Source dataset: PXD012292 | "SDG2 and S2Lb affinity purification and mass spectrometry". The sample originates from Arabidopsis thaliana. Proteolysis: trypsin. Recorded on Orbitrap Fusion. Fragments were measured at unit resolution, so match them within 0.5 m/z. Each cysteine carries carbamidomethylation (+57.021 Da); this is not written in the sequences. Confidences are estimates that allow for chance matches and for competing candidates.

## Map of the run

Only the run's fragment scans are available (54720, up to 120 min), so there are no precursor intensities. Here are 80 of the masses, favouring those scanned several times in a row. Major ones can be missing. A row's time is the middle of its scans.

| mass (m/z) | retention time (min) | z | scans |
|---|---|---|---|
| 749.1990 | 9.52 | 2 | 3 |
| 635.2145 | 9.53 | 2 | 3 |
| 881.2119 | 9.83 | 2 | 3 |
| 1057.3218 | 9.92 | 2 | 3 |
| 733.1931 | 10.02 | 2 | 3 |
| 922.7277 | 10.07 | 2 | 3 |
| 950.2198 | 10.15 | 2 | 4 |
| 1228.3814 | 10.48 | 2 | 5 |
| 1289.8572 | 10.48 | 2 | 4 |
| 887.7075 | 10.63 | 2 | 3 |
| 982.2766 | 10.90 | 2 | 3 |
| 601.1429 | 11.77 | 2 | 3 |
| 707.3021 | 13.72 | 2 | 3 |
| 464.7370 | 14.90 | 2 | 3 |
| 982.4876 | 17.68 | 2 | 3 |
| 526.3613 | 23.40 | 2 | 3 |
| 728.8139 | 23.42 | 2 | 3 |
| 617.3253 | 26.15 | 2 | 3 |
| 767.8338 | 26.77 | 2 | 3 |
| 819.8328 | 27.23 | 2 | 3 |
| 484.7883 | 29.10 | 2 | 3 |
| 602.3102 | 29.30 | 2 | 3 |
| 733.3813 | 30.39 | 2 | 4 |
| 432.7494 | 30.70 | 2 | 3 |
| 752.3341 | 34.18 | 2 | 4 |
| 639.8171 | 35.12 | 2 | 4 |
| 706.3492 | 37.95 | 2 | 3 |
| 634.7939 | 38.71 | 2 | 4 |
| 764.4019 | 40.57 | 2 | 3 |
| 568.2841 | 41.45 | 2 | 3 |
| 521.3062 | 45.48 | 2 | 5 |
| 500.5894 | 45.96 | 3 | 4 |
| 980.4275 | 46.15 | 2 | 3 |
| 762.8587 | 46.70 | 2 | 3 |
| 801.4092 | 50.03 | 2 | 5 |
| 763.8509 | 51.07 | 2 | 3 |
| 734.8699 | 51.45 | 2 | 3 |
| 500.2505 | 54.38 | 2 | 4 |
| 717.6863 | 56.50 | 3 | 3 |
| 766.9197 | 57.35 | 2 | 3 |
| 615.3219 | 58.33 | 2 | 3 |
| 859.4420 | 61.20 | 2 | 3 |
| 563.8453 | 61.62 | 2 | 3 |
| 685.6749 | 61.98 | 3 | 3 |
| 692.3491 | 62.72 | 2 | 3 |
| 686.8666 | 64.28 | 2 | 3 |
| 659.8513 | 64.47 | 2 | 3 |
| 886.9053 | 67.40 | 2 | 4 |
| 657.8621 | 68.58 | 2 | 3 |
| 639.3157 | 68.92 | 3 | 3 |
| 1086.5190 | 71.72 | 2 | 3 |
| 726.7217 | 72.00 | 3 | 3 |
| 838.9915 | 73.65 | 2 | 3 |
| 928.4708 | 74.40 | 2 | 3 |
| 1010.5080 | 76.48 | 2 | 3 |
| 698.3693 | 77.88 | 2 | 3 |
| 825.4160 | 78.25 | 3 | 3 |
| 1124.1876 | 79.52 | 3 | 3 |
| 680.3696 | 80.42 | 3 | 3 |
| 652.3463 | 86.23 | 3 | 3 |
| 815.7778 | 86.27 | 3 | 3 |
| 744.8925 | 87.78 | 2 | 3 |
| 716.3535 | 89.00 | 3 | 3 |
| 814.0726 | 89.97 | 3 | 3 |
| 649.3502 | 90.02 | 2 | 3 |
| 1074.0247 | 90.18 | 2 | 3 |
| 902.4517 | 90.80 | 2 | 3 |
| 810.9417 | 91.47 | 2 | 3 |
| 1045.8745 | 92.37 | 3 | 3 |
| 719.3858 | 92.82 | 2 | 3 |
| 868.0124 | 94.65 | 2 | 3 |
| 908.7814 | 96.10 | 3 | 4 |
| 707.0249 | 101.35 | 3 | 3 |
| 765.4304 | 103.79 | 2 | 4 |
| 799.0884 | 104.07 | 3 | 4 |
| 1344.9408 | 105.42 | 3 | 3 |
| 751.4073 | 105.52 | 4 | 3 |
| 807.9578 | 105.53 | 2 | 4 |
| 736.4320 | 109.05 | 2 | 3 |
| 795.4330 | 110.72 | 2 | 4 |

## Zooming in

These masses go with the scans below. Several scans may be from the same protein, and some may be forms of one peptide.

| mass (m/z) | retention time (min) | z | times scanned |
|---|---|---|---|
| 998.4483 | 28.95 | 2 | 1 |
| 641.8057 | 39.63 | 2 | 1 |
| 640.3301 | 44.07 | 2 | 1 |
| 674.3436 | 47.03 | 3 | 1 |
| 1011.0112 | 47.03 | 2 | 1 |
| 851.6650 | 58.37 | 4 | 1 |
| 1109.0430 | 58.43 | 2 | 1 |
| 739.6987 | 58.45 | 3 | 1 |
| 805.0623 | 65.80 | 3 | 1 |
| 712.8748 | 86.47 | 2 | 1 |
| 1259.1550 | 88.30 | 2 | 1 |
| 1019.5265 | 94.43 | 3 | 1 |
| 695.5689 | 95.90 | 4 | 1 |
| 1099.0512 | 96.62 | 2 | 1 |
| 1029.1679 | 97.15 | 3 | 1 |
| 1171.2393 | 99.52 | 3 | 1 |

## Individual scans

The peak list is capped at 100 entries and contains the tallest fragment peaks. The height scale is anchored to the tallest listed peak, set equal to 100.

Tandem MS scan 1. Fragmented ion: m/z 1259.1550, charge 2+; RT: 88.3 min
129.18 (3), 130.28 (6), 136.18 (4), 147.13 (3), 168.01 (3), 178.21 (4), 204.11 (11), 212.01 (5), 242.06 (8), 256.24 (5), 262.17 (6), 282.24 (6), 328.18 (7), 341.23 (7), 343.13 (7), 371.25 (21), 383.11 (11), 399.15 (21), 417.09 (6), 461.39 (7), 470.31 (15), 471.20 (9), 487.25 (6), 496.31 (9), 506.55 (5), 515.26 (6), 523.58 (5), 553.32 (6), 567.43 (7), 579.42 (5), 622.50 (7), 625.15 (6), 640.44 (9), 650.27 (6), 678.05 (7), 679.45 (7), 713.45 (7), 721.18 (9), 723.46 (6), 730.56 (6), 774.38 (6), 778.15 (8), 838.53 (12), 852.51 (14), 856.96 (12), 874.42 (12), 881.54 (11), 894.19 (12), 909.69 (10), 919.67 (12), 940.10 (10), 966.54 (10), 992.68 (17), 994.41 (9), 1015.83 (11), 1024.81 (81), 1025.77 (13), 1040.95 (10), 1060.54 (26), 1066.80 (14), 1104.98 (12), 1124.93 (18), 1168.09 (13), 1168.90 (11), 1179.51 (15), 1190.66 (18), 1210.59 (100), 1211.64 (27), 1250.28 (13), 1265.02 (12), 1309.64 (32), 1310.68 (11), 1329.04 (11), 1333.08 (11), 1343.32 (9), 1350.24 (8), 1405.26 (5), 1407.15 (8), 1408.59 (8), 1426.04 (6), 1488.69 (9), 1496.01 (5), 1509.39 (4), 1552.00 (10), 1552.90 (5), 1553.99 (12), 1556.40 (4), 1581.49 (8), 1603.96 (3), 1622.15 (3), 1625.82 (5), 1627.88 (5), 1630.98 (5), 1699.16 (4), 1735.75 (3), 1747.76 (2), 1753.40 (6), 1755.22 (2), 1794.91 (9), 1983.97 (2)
Likeliest peptide: EVVAAPGVELGSVVPFTTM[Oxidation]QGAVSR (very high, 98%)
Source protein: Dihydrolipoyllysine-residue acetyltransferase component 5 of pyruvate dehydrogenase complex, chloroplastic (EMB3003, Q9C8P0)
Ions assigned:
1210.59	y11
1024.81	y20 2+
1309.64	y12
1211.64	y11 13C
1060.54	y21 2+
371.25	a4
399.15	b4
1190.66	b13-H2O
470.31	b5
852.51	b9
1250.28	parent-H2O 2+
1310.68	y12 13C
966.54	y9
1794.91	y17
1408.59	y13
567.43	b6
343.13	y3-H2O
328.18	b3
723.46	b8
262.17	y2

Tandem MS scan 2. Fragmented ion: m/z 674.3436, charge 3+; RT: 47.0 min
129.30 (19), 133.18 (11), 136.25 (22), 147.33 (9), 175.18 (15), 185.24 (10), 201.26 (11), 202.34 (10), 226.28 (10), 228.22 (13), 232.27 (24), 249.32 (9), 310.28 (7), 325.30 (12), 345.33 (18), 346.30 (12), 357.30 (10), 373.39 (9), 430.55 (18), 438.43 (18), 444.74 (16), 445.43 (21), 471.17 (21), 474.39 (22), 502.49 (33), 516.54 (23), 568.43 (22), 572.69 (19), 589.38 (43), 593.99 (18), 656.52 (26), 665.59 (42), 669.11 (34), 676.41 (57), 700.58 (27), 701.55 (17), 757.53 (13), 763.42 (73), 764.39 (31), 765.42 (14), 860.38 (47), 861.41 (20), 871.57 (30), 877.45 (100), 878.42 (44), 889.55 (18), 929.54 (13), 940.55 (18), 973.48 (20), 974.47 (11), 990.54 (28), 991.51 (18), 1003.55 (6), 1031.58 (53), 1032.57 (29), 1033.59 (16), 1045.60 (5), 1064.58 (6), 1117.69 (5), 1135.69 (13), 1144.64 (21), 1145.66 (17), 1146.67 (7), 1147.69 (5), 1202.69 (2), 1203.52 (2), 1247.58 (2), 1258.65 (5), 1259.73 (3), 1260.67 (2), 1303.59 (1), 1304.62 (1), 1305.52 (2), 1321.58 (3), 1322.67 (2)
Likeliest peptide: KPVLYVGGGCLNSSDELGR (very high, 99%)
Source protein: Acetolactate synthase, chloroplastic (ALS, P17597)
Ions assigned:
877.45	y8
763.42	y7
676.41	y6
1031.58	b10
878.42	y8 13C
589.38	y5
764.39	y7 13C
871.57	b9
1032.57	b10 13C
990.54	y9
700.58	b6
232.27	y2
516.54	b10 2+
474.39	y4
136.25	immonium Y
1144.64	b11
973.48	y9-NH3
889.55	y17-H2O 2+
438.43	b4
345.33	y3
991.51	y9 13C
1145.66	b11 13C
175.18	y1
757.53	b7
325.30	b3
974.47	y9-NH3 13C
226.28	b2
1003.55	a10
1258.65	b12
1321.58	y13
1259.73	b12 13C
1322.67	y13 13C

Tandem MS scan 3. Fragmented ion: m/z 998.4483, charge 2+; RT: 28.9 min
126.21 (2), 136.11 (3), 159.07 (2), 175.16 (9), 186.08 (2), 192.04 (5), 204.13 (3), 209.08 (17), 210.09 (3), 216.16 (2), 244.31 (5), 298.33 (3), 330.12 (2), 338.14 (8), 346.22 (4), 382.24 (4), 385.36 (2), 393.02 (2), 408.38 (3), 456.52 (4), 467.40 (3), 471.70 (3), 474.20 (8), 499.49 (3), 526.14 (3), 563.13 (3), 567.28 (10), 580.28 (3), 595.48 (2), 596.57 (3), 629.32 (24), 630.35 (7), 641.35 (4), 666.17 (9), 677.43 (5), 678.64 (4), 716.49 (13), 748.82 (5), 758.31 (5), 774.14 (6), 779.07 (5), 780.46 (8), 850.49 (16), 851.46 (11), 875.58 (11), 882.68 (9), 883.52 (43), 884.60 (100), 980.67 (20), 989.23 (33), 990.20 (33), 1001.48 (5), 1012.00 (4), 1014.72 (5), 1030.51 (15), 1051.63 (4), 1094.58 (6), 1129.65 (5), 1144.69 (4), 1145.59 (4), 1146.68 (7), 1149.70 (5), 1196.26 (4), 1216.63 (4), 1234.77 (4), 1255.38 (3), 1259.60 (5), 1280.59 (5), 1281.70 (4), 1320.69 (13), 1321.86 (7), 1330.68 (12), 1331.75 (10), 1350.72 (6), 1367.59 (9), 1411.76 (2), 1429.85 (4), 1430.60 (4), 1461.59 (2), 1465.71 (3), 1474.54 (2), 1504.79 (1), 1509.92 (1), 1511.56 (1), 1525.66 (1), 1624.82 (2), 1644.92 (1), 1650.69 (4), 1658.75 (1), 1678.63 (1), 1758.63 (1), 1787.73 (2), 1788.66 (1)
Likeliest peptide: AHENDVNSVQWSPGEGNR (very high, 99%)
Source protein: Protein CIA1 (CIA1, O80990)
Ions assigned:
989.23	parent-H2O 2+
629.32	y6
209.08	b2
850.49	b8-NH3
1030.51	y9
716.49	y7
1330.68	y12
851.46	b8-NH3 13C
567.28	b5
1331.75	y12 13C
175.16	y1
666.17	b6 or y12 2+
1367.59	b12
338.14	b3
780.46	b7
630.35	y6 13C
1350.72	b12-NH3
1094.58	b10
1280.59	b11
1129.65	y10
1429.85	y13
1216.63	y11
1650.69	b15
346.22	y3
1281.70	b11 13C
1787.73	y16
1411.76	y13-H2O
159.07	immonium W
1788.66	y16 13C
1658.75	y15

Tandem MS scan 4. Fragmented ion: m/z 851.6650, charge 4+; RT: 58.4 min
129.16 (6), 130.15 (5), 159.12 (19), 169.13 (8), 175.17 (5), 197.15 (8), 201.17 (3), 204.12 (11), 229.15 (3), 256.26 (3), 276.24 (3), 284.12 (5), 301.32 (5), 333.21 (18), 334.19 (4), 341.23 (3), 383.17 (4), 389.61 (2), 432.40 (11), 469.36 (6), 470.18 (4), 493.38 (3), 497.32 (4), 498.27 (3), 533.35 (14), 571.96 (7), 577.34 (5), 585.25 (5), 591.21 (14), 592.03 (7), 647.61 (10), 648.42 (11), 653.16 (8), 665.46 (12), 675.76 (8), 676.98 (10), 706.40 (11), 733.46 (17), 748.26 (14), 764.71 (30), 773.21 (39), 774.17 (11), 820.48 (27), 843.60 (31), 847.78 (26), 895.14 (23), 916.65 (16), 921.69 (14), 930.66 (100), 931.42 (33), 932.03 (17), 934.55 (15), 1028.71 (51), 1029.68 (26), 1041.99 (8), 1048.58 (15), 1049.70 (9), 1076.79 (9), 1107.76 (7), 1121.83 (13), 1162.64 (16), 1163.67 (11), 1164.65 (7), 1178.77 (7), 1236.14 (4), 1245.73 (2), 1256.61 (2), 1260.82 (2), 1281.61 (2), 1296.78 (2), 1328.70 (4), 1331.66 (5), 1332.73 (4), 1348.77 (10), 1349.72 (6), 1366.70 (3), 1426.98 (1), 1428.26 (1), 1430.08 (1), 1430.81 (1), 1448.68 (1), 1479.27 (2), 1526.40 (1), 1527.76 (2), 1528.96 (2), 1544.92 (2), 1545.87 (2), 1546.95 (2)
Likeliest peptide: VRPSSAHDSPFFTTNSGAPVWNNNSSLTVGTR (very high, 99%)
Source protein: Catalase-1 (CAT1, Q96528)
Ions assigned:
930.66	b18 2+
1028.71	b20 2+
773.21	y14 2+
820.48	y8
895.14	b17 2+
159.12	immonium W
333.21	y3
733.46	y7
1162.64	y11
1048.58	y10
934.55	y9
533.35	y5
921.69	b18-H2O 2+
591.21	b11 2+ or b17-H2O 3+
748.26	b21 3+
1121.83	b21 2+
1163.67	y11 13C
432.40	y4
1348.77	y12
1049.70	y10 13C
1178.77	b22 2+
469.36	b9 2+
1349.72	y12 13C
1331.66	y12-NH3
175.17	y1
1332.73	y12-NH3 13C
1328.70	b12
276.24	y2
256.26	b2
1545.87	y14 13C
1544.92	y14

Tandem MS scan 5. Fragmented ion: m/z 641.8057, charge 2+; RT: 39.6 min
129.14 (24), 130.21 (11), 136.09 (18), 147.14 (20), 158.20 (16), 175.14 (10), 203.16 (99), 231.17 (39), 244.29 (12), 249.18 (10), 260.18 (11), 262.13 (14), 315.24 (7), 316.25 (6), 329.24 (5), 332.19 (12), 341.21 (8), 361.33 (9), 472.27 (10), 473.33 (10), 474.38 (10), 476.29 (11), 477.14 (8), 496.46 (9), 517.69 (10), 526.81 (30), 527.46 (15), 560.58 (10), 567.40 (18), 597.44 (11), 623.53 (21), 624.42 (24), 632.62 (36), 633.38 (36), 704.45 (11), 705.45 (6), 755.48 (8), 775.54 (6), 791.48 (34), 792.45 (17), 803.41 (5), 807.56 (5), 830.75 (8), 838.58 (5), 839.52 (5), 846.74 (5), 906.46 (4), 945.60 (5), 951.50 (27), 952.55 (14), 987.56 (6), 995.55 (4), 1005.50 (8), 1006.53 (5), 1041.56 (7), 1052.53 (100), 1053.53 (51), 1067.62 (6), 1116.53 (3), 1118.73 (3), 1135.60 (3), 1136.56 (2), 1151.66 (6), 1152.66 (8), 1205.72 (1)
Likeliest peptide: MVTCSDDLTLK (very high, 99%)
Source protein: Protein CIA1 (CIA1, O80990)
Ions assigned:
1052.53	y9
203.16	a2
1053.53	y9 13C
231.17	b2
632.62	parent-H2O 2+
791.48	y7
526.81	y9 2+
951.50	y8
129.14	y1-H2O
147.14	y1
567.40	y10-H2O 2+
792.45	y7 13C
952.55	y8 13C
332.19	b3
476.29	y8 2+
260.18	y2
704.45	y6
474.38	y4
361.33	y3
1005.50	b9-H2O
1151.66	y10
705.45	y6 13C
1006.53	b9-H2O 13C
1136.56	b10

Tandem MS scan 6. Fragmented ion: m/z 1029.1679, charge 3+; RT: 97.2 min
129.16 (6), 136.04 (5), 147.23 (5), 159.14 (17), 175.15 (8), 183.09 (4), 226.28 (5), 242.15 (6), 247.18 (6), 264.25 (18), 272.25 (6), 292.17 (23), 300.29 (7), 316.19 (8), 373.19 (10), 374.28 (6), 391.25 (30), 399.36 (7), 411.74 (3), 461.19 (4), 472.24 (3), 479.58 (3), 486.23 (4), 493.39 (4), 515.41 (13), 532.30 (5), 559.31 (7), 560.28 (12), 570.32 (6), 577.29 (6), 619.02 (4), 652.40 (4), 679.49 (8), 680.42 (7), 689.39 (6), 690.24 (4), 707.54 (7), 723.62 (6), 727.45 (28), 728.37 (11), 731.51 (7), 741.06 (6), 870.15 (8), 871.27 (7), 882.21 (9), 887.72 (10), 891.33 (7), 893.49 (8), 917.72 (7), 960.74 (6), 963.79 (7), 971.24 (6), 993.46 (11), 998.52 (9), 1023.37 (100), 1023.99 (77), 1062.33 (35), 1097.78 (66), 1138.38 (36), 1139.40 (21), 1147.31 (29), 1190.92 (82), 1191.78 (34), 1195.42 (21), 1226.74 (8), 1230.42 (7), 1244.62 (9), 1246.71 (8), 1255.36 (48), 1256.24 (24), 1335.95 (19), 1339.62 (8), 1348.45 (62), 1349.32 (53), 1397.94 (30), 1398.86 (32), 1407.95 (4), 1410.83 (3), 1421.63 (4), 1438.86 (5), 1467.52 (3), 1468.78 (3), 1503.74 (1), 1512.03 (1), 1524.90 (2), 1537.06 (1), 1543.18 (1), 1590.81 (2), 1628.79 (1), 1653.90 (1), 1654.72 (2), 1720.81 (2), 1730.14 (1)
Likeliest peptide: QYVWESVADSSSYLIREETDPDNILR (very high, 99%)
Source protein: Heat shock protein 90-5, chloroplastic (HSP90-5, Q9SIF2)
Ions assigned:
1023.37	parent-H2O 3+
1190.92	y21 2+
1097.78	y19 2+
1348.45	y23 2+
1255.36	y22 2+
1138.38	y20-H2O 2+
1062.33	y18 2+
1397.94	y24 2+
391.25	b3
1147.31	y20 2+
727.45	y6
292.17	b2
264.25	a2
159.14	immonium W
515.41	y4
560.28	b4-NH3
728.37	y6 13C
373.19	b3-H2O
998.52	b17-H2O 2+
1339.62	b12
175.15	y1
679.49	y11 2+
917.72	y15 2+
559.31	b4-H2O
577.29	b4
689.39	b5-NH3
136.04	immonium Y
472.24	y8 2+

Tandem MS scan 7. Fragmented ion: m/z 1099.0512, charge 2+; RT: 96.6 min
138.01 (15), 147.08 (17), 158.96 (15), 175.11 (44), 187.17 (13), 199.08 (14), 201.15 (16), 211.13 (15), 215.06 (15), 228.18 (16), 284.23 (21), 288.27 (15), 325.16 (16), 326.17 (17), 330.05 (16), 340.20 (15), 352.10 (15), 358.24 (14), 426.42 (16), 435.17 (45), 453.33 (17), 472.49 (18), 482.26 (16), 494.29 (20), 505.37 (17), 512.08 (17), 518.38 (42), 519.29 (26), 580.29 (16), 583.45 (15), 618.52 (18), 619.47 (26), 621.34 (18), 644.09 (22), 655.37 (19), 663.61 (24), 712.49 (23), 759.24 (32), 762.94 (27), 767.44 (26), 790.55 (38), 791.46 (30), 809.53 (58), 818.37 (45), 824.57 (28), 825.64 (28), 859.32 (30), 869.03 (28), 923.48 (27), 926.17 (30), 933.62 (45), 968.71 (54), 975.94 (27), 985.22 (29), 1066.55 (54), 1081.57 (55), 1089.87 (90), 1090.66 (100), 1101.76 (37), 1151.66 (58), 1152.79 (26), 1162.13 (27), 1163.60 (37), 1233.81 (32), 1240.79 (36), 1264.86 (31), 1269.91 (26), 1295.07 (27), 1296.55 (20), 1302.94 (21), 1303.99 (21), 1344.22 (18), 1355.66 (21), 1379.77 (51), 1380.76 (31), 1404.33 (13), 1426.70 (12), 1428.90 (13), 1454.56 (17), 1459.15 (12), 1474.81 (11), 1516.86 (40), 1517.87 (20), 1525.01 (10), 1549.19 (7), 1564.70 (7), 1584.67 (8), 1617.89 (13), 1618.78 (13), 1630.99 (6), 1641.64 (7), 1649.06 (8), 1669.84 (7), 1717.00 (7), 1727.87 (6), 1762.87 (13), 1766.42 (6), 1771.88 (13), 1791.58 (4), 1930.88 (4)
Likeliest peptide: GFFEVTHDITQLTSADFLR (very high, 99%)
Source protein: Catalase-1 (CAT1, Q96528)
Ions assigned:
1089.87	parent-H2O 2+
1151.66	y10
809.53	y7
1379.77	y12
435.17	y3
933.62	b8
818.37	b7
175.11	y1
1516.86	y13
759.24	y13 2+
1380.76	y12 13C
1264.86	y11
859.32	y15 2+
824.57	b15 2+
923.48	y16 2+
1152.79	y10 13C
1517.87	y13 13C
621.34	y5
453.33	a4
580.29	b5
288.27	y2
352.10	b3
187.17	b2-H2O
1617.89	y14
1762.87	b16
1618.78	y14 13C
1717.00	y15
1630.99	b15-NH3

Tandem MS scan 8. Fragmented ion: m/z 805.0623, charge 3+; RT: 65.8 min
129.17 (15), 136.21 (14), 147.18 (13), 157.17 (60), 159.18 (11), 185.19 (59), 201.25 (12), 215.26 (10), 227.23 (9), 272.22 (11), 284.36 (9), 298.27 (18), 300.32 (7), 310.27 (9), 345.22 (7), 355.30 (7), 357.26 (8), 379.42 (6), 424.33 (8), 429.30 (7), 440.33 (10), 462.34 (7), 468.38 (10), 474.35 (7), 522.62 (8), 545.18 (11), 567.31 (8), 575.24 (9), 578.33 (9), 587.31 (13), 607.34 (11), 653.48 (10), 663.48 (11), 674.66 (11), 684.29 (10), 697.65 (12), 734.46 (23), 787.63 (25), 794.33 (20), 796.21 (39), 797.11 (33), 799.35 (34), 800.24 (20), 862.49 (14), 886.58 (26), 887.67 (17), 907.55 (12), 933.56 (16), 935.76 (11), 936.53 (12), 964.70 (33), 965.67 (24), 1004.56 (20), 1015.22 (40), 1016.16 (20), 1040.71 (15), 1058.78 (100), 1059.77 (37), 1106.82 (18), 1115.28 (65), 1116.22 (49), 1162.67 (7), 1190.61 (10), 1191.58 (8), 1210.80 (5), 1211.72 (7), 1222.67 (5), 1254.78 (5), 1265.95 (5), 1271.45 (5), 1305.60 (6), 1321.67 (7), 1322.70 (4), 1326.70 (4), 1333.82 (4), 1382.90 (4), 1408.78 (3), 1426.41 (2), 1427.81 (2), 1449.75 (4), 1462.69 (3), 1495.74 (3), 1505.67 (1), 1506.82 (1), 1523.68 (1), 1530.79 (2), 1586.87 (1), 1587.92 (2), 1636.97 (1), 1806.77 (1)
Likeliest peptide: AIISTGVGQHQMWAAQFYNYK (very high, 99%)
Source protein: Acetolactate synthase, chloroplastic (ALS, P17597)
Ions assigned:
1058.78	y18 2+
1115.28	y19 2+
157.17	a2
185.19	b2
1015.22	y17 2+
799.35	parent-H2O 3+
964.70	y16 2+ or b10
886.58	y14 2+
734.46	y5
794.33	y12 2+
1004.56	y8
298.27	b3
933.56	y7
129.17	y1-H2O
136.21	immonium Y
862.49	y6
147.18	y1
587.31	y4
159.18	immonium W
272.22	b6 2+
1190.61	y9
468.38	b5-H2O
310.27	y2
424.33	y3
357.26	a4
1191.58	y9 13C
1321.67	y10
1162.67	y20-H2O 2+
1449.75	y11
1322.70	y10 13C
1586.87	y12

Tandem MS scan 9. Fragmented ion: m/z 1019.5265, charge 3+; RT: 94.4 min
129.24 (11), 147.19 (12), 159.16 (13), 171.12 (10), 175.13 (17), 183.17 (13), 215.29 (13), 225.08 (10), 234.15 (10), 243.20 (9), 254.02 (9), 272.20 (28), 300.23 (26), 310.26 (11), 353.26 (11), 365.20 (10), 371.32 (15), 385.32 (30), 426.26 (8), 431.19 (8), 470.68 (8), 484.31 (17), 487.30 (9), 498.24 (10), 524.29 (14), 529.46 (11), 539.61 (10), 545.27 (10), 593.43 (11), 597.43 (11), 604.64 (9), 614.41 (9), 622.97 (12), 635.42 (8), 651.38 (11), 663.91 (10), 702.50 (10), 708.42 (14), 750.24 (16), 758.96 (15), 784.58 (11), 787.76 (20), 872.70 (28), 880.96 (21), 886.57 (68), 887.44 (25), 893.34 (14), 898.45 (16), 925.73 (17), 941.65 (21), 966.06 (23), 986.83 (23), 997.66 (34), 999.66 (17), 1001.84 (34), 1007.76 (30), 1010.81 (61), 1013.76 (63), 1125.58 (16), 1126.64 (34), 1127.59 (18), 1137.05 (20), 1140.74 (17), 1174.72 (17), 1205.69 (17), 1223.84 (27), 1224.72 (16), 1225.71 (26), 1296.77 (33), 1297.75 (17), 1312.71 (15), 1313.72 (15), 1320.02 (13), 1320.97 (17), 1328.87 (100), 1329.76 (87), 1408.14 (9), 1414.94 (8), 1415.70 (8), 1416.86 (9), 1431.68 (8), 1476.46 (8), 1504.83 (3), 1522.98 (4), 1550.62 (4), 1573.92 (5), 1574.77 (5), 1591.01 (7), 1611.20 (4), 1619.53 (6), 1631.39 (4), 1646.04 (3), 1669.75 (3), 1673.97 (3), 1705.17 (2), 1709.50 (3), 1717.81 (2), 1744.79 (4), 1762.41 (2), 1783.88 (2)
Likeliest peptide: DSTM[Oxidation]VRPATETPITNLWNSNVDLVIPR at M+1 (moderate, 80%) or DSTM[Oxidation]VRPATETPITN[Deamidated]LWNSNVDLVIPR (very low, 10%)
Source protein: Shikimate O-hydroxycinnamoyltransferase (HST, Q9FI78)
Ions assigned (top candidate):
1126.64	y10
385.32	y3
272.20	y2
872.70	b16 2+
1127.59	y10 13C
925.73	y8
175.13	y1
484.31	y4
1205.69	b11
1312.71	y11
1313.72	y11 13C
758.96	b14 2+
708.42	b13 2+
159.16	immonium W
597.43	y5
1415.70	b13
1522.98	y13-NH3

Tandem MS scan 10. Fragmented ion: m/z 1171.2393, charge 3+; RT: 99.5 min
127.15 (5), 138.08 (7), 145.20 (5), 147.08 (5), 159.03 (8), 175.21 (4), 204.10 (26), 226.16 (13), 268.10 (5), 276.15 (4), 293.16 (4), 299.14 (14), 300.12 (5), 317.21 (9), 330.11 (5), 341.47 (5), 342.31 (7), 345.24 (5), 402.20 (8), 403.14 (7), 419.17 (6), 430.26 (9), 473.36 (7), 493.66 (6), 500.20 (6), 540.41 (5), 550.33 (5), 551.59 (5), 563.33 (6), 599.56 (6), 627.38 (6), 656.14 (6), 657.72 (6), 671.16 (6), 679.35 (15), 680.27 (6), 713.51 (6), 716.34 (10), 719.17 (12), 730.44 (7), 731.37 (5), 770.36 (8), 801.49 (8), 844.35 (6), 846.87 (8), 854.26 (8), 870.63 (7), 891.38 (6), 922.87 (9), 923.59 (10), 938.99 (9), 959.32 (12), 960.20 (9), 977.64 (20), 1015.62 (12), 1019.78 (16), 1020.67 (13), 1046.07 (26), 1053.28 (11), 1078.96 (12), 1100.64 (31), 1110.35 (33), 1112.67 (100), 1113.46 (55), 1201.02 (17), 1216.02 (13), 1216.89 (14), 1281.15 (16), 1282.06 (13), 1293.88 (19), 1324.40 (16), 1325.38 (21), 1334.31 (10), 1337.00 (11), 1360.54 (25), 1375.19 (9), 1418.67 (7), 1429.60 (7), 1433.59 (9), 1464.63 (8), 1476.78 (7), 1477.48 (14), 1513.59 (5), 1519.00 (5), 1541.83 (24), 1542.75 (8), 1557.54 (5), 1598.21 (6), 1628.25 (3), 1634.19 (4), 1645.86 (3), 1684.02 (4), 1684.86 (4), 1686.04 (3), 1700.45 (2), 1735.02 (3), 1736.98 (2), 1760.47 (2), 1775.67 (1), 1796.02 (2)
Likeliest peptide: SASAIESFASELVESSAGPVEVTELTGPDVM[Oxidation]EKK at M+1 (moderate, 70%)
Source protein: Protein disulfide-isomerase 2-3 (PDIL2-3, O48773), if the peptide is right
Ions assigned:
1112.67	y32-H2O 3+ or y32-NH3 3+
1110.35	y21 2+
1325.38	b27 2+
1324.40	y25 2+
299.14	b4-H2O
1216.02	y23 2+
317.21	b4
430.26	b5
1433.59	y27 2+
922.87	y17 2+
402.20	a5
159.03	b2
1476.78	y28 2+
138.08	y2 2+
844.35	y7-H2O
147.08	y1
276.15	y4 2+

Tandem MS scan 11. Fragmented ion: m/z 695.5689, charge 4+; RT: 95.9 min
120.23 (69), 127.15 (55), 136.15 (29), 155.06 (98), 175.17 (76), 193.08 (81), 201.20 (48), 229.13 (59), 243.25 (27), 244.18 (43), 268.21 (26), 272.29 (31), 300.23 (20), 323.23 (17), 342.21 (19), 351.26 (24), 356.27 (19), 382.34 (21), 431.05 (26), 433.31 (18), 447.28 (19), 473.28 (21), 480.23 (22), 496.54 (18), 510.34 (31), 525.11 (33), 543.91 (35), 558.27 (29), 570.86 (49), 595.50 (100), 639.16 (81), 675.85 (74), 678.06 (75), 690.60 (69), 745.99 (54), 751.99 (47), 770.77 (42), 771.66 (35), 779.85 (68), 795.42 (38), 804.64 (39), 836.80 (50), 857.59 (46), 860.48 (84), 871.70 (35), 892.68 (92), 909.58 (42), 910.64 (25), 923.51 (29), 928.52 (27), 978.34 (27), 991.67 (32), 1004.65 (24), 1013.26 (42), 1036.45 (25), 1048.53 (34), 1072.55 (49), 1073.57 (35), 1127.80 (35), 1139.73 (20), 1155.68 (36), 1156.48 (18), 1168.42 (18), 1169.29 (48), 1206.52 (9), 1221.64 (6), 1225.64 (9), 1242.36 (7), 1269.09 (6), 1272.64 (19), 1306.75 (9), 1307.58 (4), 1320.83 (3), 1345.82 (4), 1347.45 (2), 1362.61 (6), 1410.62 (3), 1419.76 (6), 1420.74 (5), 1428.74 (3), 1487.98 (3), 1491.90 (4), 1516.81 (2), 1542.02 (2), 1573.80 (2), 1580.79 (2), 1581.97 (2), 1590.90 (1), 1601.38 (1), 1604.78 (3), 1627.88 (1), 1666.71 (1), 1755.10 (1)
Likeliest peptide: unidentified

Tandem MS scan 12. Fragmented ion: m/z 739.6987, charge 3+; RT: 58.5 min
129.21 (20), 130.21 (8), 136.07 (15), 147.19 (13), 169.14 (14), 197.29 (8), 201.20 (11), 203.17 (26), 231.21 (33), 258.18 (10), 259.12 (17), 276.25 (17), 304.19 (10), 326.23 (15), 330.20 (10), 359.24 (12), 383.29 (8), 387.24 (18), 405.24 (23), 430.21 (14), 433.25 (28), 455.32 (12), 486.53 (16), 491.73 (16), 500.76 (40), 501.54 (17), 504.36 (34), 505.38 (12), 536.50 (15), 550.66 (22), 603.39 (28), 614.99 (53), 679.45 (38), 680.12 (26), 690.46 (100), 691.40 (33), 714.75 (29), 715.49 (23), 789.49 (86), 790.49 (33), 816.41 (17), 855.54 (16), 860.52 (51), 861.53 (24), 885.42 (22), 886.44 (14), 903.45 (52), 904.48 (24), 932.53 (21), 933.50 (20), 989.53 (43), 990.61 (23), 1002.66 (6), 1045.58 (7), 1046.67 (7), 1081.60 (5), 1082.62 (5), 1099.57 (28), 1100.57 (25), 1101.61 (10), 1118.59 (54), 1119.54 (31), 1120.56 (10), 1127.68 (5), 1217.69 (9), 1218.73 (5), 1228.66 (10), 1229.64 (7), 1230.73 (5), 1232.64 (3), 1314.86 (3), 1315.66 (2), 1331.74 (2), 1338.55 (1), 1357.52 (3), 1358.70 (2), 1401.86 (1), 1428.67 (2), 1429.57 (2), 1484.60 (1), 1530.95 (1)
Likeliest peptide: TEQAKEESPVEEAVSVVEEK (very high, 99%)
Source protein: Cytochrome c oxidase subunit 6b-1 (COX6B-1, Q9S7L9)
Ions assigned:
690.46	y6
789.49	y7
1118.59	y10
614.99	b11 2+
903.45	b8
860.52	y8
989.53	y9
500.76	b9 2+
679.45	b12 2+
504.36	y4
790.49	y7 13C
691.40	y6 13C
231.21	b2
1119.54	y10 13C
714.75	b13 2+
1099.57	b10
603.39	y5
203.17	a2 or y3 2+
1100.57	b10 13C
861.53	y8 13C
904.48	b8 13C
405.24	y3
990.61	y9 13C
885.42	b8-H2O
129.21	y1-H2O
387.24	y3-H2O
259.12	y2-NH3
816.41	b7
276.25	y2
430.21	b4
147.19	y1
505.38	y4 13C
359.24	b3
258.18	y2-H2O
1228.66	b11
1217.69	y11
1229.64	b11 13C
1082.62	b10-NH3
1081.60	b10-H2O
1218.73	y11 13C
1314.86	y12
1357.52	b12
1358.70	b12 13C
1428.67	b13
1401.86	y13
1530.95	y14

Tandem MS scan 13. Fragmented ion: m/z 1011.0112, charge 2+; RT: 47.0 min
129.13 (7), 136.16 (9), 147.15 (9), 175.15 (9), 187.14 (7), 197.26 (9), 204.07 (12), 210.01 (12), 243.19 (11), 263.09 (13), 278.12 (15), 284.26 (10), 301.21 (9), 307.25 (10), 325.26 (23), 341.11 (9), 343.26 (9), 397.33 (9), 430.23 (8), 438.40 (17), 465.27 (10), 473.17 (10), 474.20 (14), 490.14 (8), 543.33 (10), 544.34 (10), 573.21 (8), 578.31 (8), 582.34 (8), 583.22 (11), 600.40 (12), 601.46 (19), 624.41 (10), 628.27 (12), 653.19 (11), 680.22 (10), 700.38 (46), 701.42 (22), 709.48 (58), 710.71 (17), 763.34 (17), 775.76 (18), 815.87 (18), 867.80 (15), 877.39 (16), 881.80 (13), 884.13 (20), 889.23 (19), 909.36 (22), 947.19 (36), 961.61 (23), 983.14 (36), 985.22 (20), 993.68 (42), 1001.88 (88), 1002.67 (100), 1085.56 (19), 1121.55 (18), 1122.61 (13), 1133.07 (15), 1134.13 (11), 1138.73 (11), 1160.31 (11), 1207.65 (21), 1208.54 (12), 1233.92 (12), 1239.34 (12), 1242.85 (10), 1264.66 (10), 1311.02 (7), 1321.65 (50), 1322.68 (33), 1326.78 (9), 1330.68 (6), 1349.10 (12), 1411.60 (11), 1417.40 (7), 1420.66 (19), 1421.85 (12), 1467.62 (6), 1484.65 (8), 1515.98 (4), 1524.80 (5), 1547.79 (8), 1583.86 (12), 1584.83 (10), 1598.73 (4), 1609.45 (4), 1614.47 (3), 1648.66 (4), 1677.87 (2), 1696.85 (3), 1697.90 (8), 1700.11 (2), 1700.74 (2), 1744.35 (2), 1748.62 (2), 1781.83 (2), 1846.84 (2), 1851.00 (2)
Same neutral mass as scan 2, at another charge and at about the same time. Shared peaks include that scan's b3, b4, b6, y1, y4, y7, y8 and y13.
Likeliest peptide: KPVLYVGGGCLNSSDELGR (very high, 99%)
Source protein: Acetolactate synthase, chloroplastic (ALS, P17597)
Ions assigned:
1001.88	parent-H2O 2+
1321.65	y13
700.38	b6
947.19	y18 2+
1322.68	y13 13C
325.26	b3
701.42	b6 13C
1207.65	y11
601.46	b5
1420.66	y14
438.40	b4
763.34	y7
877.39	y8
474.20	y4
1421.85	y14 13C
1583.86	y15
1208.54	y11 13C
307.25	b3-H2O
1264.66	y12
1584.83	y15 13C
175.15	y1
136.16	immonium Y
1547.79	b15
1696.85	y16
1846.84	b18

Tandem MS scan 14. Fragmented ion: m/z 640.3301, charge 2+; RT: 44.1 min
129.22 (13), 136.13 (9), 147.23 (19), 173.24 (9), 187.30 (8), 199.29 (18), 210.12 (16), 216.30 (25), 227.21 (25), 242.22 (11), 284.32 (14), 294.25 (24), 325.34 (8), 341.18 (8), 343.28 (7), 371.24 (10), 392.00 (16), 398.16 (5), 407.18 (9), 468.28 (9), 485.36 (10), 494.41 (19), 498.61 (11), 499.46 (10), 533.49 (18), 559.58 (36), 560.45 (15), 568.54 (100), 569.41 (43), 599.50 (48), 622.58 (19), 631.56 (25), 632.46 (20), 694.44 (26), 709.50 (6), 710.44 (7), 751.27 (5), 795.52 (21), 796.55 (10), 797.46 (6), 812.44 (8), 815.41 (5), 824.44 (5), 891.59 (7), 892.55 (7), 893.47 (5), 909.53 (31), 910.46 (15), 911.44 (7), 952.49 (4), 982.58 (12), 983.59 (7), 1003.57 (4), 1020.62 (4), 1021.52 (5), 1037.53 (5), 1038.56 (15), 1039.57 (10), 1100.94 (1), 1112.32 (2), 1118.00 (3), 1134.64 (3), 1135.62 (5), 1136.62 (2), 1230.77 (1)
Likeliest peptide: SGPENTTVSIFK (very high, 99%)
Source protein: Shikimate O-hydroxycinnamoyltransferase (HST, Q9FI78)
Ions assigned:
568.54	y10 2+
559.58	y10-H2O 2+
909.53	y8
694.44	y6
631.56	parent-H2O 2+
294.25	y2
795.52	y7
147.23	y1
494.41	y4
1038.56	y9
910.46	y8 13C
129.22	y1-H2O
242.22	b3
485.36	b5
1039.57	y9 13C
371.24	b4
796.55	y7 13C
407.18	y3
468.28	b5-NH3
891.59	y8-H2O
343.28	a4
1135.62	y10
1021.52	y9-NH3
1020.62	y9-H2O
1136.62	y10 13C

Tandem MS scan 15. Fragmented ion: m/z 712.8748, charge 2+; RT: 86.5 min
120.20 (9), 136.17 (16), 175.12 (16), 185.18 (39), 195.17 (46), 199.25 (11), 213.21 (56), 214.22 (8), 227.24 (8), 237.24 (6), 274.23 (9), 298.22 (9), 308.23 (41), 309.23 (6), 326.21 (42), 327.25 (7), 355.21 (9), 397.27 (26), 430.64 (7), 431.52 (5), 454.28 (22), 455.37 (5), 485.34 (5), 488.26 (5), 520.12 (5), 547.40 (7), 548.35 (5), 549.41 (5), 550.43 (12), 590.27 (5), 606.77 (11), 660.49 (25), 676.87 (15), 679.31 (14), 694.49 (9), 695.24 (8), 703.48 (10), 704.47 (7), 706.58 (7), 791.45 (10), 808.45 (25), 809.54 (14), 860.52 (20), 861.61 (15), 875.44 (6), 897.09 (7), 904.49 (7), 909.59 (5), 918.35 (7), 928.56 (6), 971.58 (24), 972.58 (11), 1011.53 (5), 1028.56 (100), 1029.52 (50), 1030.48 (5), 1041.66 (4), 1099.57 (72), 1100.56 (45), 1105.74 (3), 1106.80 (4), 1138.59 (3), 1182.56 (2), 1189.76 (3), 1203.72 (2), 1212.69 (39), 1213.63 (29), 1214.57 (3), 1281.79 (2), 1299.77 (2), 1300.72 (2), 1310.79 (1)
Likeliest peptide: [Delta:H(2)C(2)]-VSLAGYEEYIVR (high, 85%)
Source protein: Ketol-acid reductoisomerase, chloroplastic (At3g58610, Q05758)
Ions assigned:
1028.56	y8
1099.57	y9
213.21	b2
1029.52	y8 13C
195.17	b2-H2O
1100.56	y9 13C
326.21	b3
308.23	b3-H2O
185.18	a2
1212.69	y10
1213.63	y10 13C
397.27	b4
808.45	y6
971.58	y7
454.28	b5
175.12	y1
136.17	immonium Y
809.54	y6 13C
679.31	y5
550.43	y4 or y9 2+
972.58	y7 13C
606.77	y10 2+
791.45	y6-NH3
274.23	y2
298.22	a3
875.44	b8
455.37	b5 13C
1011.53	y8-NH3
1299.77	y11
1300.72	y11 13C
1281.79	y11-H2O

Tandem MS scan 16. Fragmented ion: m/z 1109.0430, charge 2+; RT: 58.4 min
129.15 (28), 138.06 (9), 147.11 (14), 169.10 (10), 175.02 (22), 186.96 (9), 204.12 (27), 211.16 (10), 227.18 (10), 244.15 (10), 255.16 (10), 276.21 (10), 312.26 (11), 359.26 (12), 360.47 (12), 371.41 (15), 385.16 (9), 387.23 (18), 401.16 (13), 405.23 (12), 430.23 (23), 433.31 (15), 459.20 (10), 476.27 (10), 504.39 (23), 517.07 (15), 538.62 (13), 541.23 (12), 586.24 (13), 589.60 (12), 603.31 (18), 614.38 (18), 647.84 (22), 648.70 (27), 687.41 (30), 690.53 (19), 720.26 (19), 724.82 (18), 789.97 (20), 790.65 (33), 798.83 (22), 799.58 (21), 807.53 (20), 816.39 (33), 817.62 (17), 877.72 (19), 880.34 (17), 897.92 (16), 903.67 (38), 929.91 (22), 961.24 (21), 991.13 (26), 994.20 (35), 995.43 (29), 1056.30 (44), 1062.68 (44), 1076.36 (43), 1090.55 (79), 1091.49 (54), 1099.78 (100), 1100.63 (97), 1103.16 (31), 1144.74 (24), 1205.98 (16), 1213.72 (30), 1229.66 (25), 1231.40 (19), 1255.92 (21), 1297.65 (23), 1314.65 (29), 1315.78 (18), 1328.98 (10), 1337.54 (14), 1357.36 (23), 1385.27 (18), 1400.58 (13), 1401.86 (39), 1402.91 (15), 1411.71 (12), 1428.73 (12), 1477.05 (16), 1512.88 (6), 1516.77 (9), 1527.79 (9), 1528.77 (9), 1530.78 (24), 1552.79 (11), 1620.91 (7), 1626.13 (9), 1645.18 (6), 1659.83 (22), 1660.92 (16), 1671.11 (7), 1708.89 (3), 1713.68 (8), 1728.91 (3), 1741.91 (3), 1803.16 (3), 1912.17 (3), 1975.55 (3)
Same neutral mass as scan 12, in a different charge state and at about the same time. Shared peaks include that scan's y2, y3, y4, y5, y6, y12, y13 and y14.
Likeliest peptide: TEQAKEESPVEEAVSVVEEK (very high, 99%)
Source protein: Cytochrome c oxidase subunit 6b-1 (COX6B-1, Q9S7L9)
Ions assigned:
1401.86	y13
903.67	b8
994.20	y18 2+
816.39	b7
687.41	b6
1314.65	y12
129.15	y1-H2O
1530.78	y14
1297.65	y12-NH3
430.23	b4
504.39	y4
1659.83	y15
690.53	y6
1315.78	y12 13C
387.23	y3-H2O
603.31	y5
1660.92	y15 13C
1402.91	y13 13C
147.11	y1
405.23	y3
1428.73	b13
541.23	b5-NH3
359.26	b3
1411.71	b13-NH3
276.21	y2
1528.77	b14 13C
1527.79	b14
1713.68	b16
1512.88	y14-H2O

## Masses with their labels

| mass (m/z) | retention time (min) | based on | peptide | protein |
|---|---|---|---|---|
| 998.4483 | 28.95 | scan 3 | AHENDVNSVQWSPGEGNR | CIA1 |
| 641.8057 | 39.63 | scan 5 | MVTCSDDLTLK | CIA1 |
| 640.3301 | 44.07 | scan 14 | SGPENTTVSIFK | HST |
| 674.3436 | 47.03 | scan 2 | KPVLYVGGGCLNSSDELGR | ALS |
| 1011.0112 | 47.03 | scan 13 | KPVLYVGGGCLNSSDELGR | ALS |
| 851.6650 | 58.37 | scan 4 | VRPSSAHDSPFFTTNSGAPVWNNNSSLTVGTR | CAT1 |
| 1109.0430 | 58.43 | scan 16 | TEQAKEESPVEEAVSVVEEK | COX6B-1 |
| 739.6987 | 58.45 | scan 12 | TEQAKEESPVEEAVSVVEEK | COX6B-1 |
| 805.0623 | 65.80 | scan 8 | AIISTGVGQHQMWAAQFYNYK | ALS |
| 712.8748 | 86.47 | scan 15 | [Delta:H(2)C(2)]-VSLAGYEEYIVR | At3g58610 |
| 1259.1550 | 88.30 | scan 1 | EVVAAPGVELGSVVPFTTM[Oxidation]QGAVSR | EMB3003 |
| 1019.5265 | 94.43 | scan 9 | DSTM[Oxidation]VRPATETPITNLWNSNVDLVIPR at M+1 (uncertain) | HST |
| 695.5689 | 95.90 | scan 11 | unlabelled | - |
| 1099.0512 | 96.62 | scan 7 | GFFEVTHDITQLTSADFLR | CAT1 |
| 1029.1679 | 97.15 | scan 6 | QYVWESVADSSSYLIREETDPDNILR | HSP90-5 |
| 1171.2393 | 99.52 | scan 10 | SASAIESFASELVESSAGPVEVTELTGPDVM[Oxidation]EKK at M+1 (uncertain) | PDIL2-3, if the peptide is right |

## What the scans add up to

- Scans 2, 8 and 13: 2 peptides of Acetolactate synthase, chloroplastic (ALS, P17597). These scans cover residues 301-319 and 479-499 of its 670 residues.
- Scans 3 and 5: 2 peptides of Protein CIA1 (CIA1, O80990). These scans cover residues 228-238 and 315-332 of its 352 residues.
- Scans 4 and 7: 2 peptides of Catalase-1 (CAT1, Q96528). These scans cover residues 6-37 and 73-91 of its 492 residues.
- Scans 9 and 14: 2 peptides of Shikimate O-hydroxycinnamoyltransferase (HST, Q9FI78). These scans cover residues 7-33 and 218-229 of its 433 residues.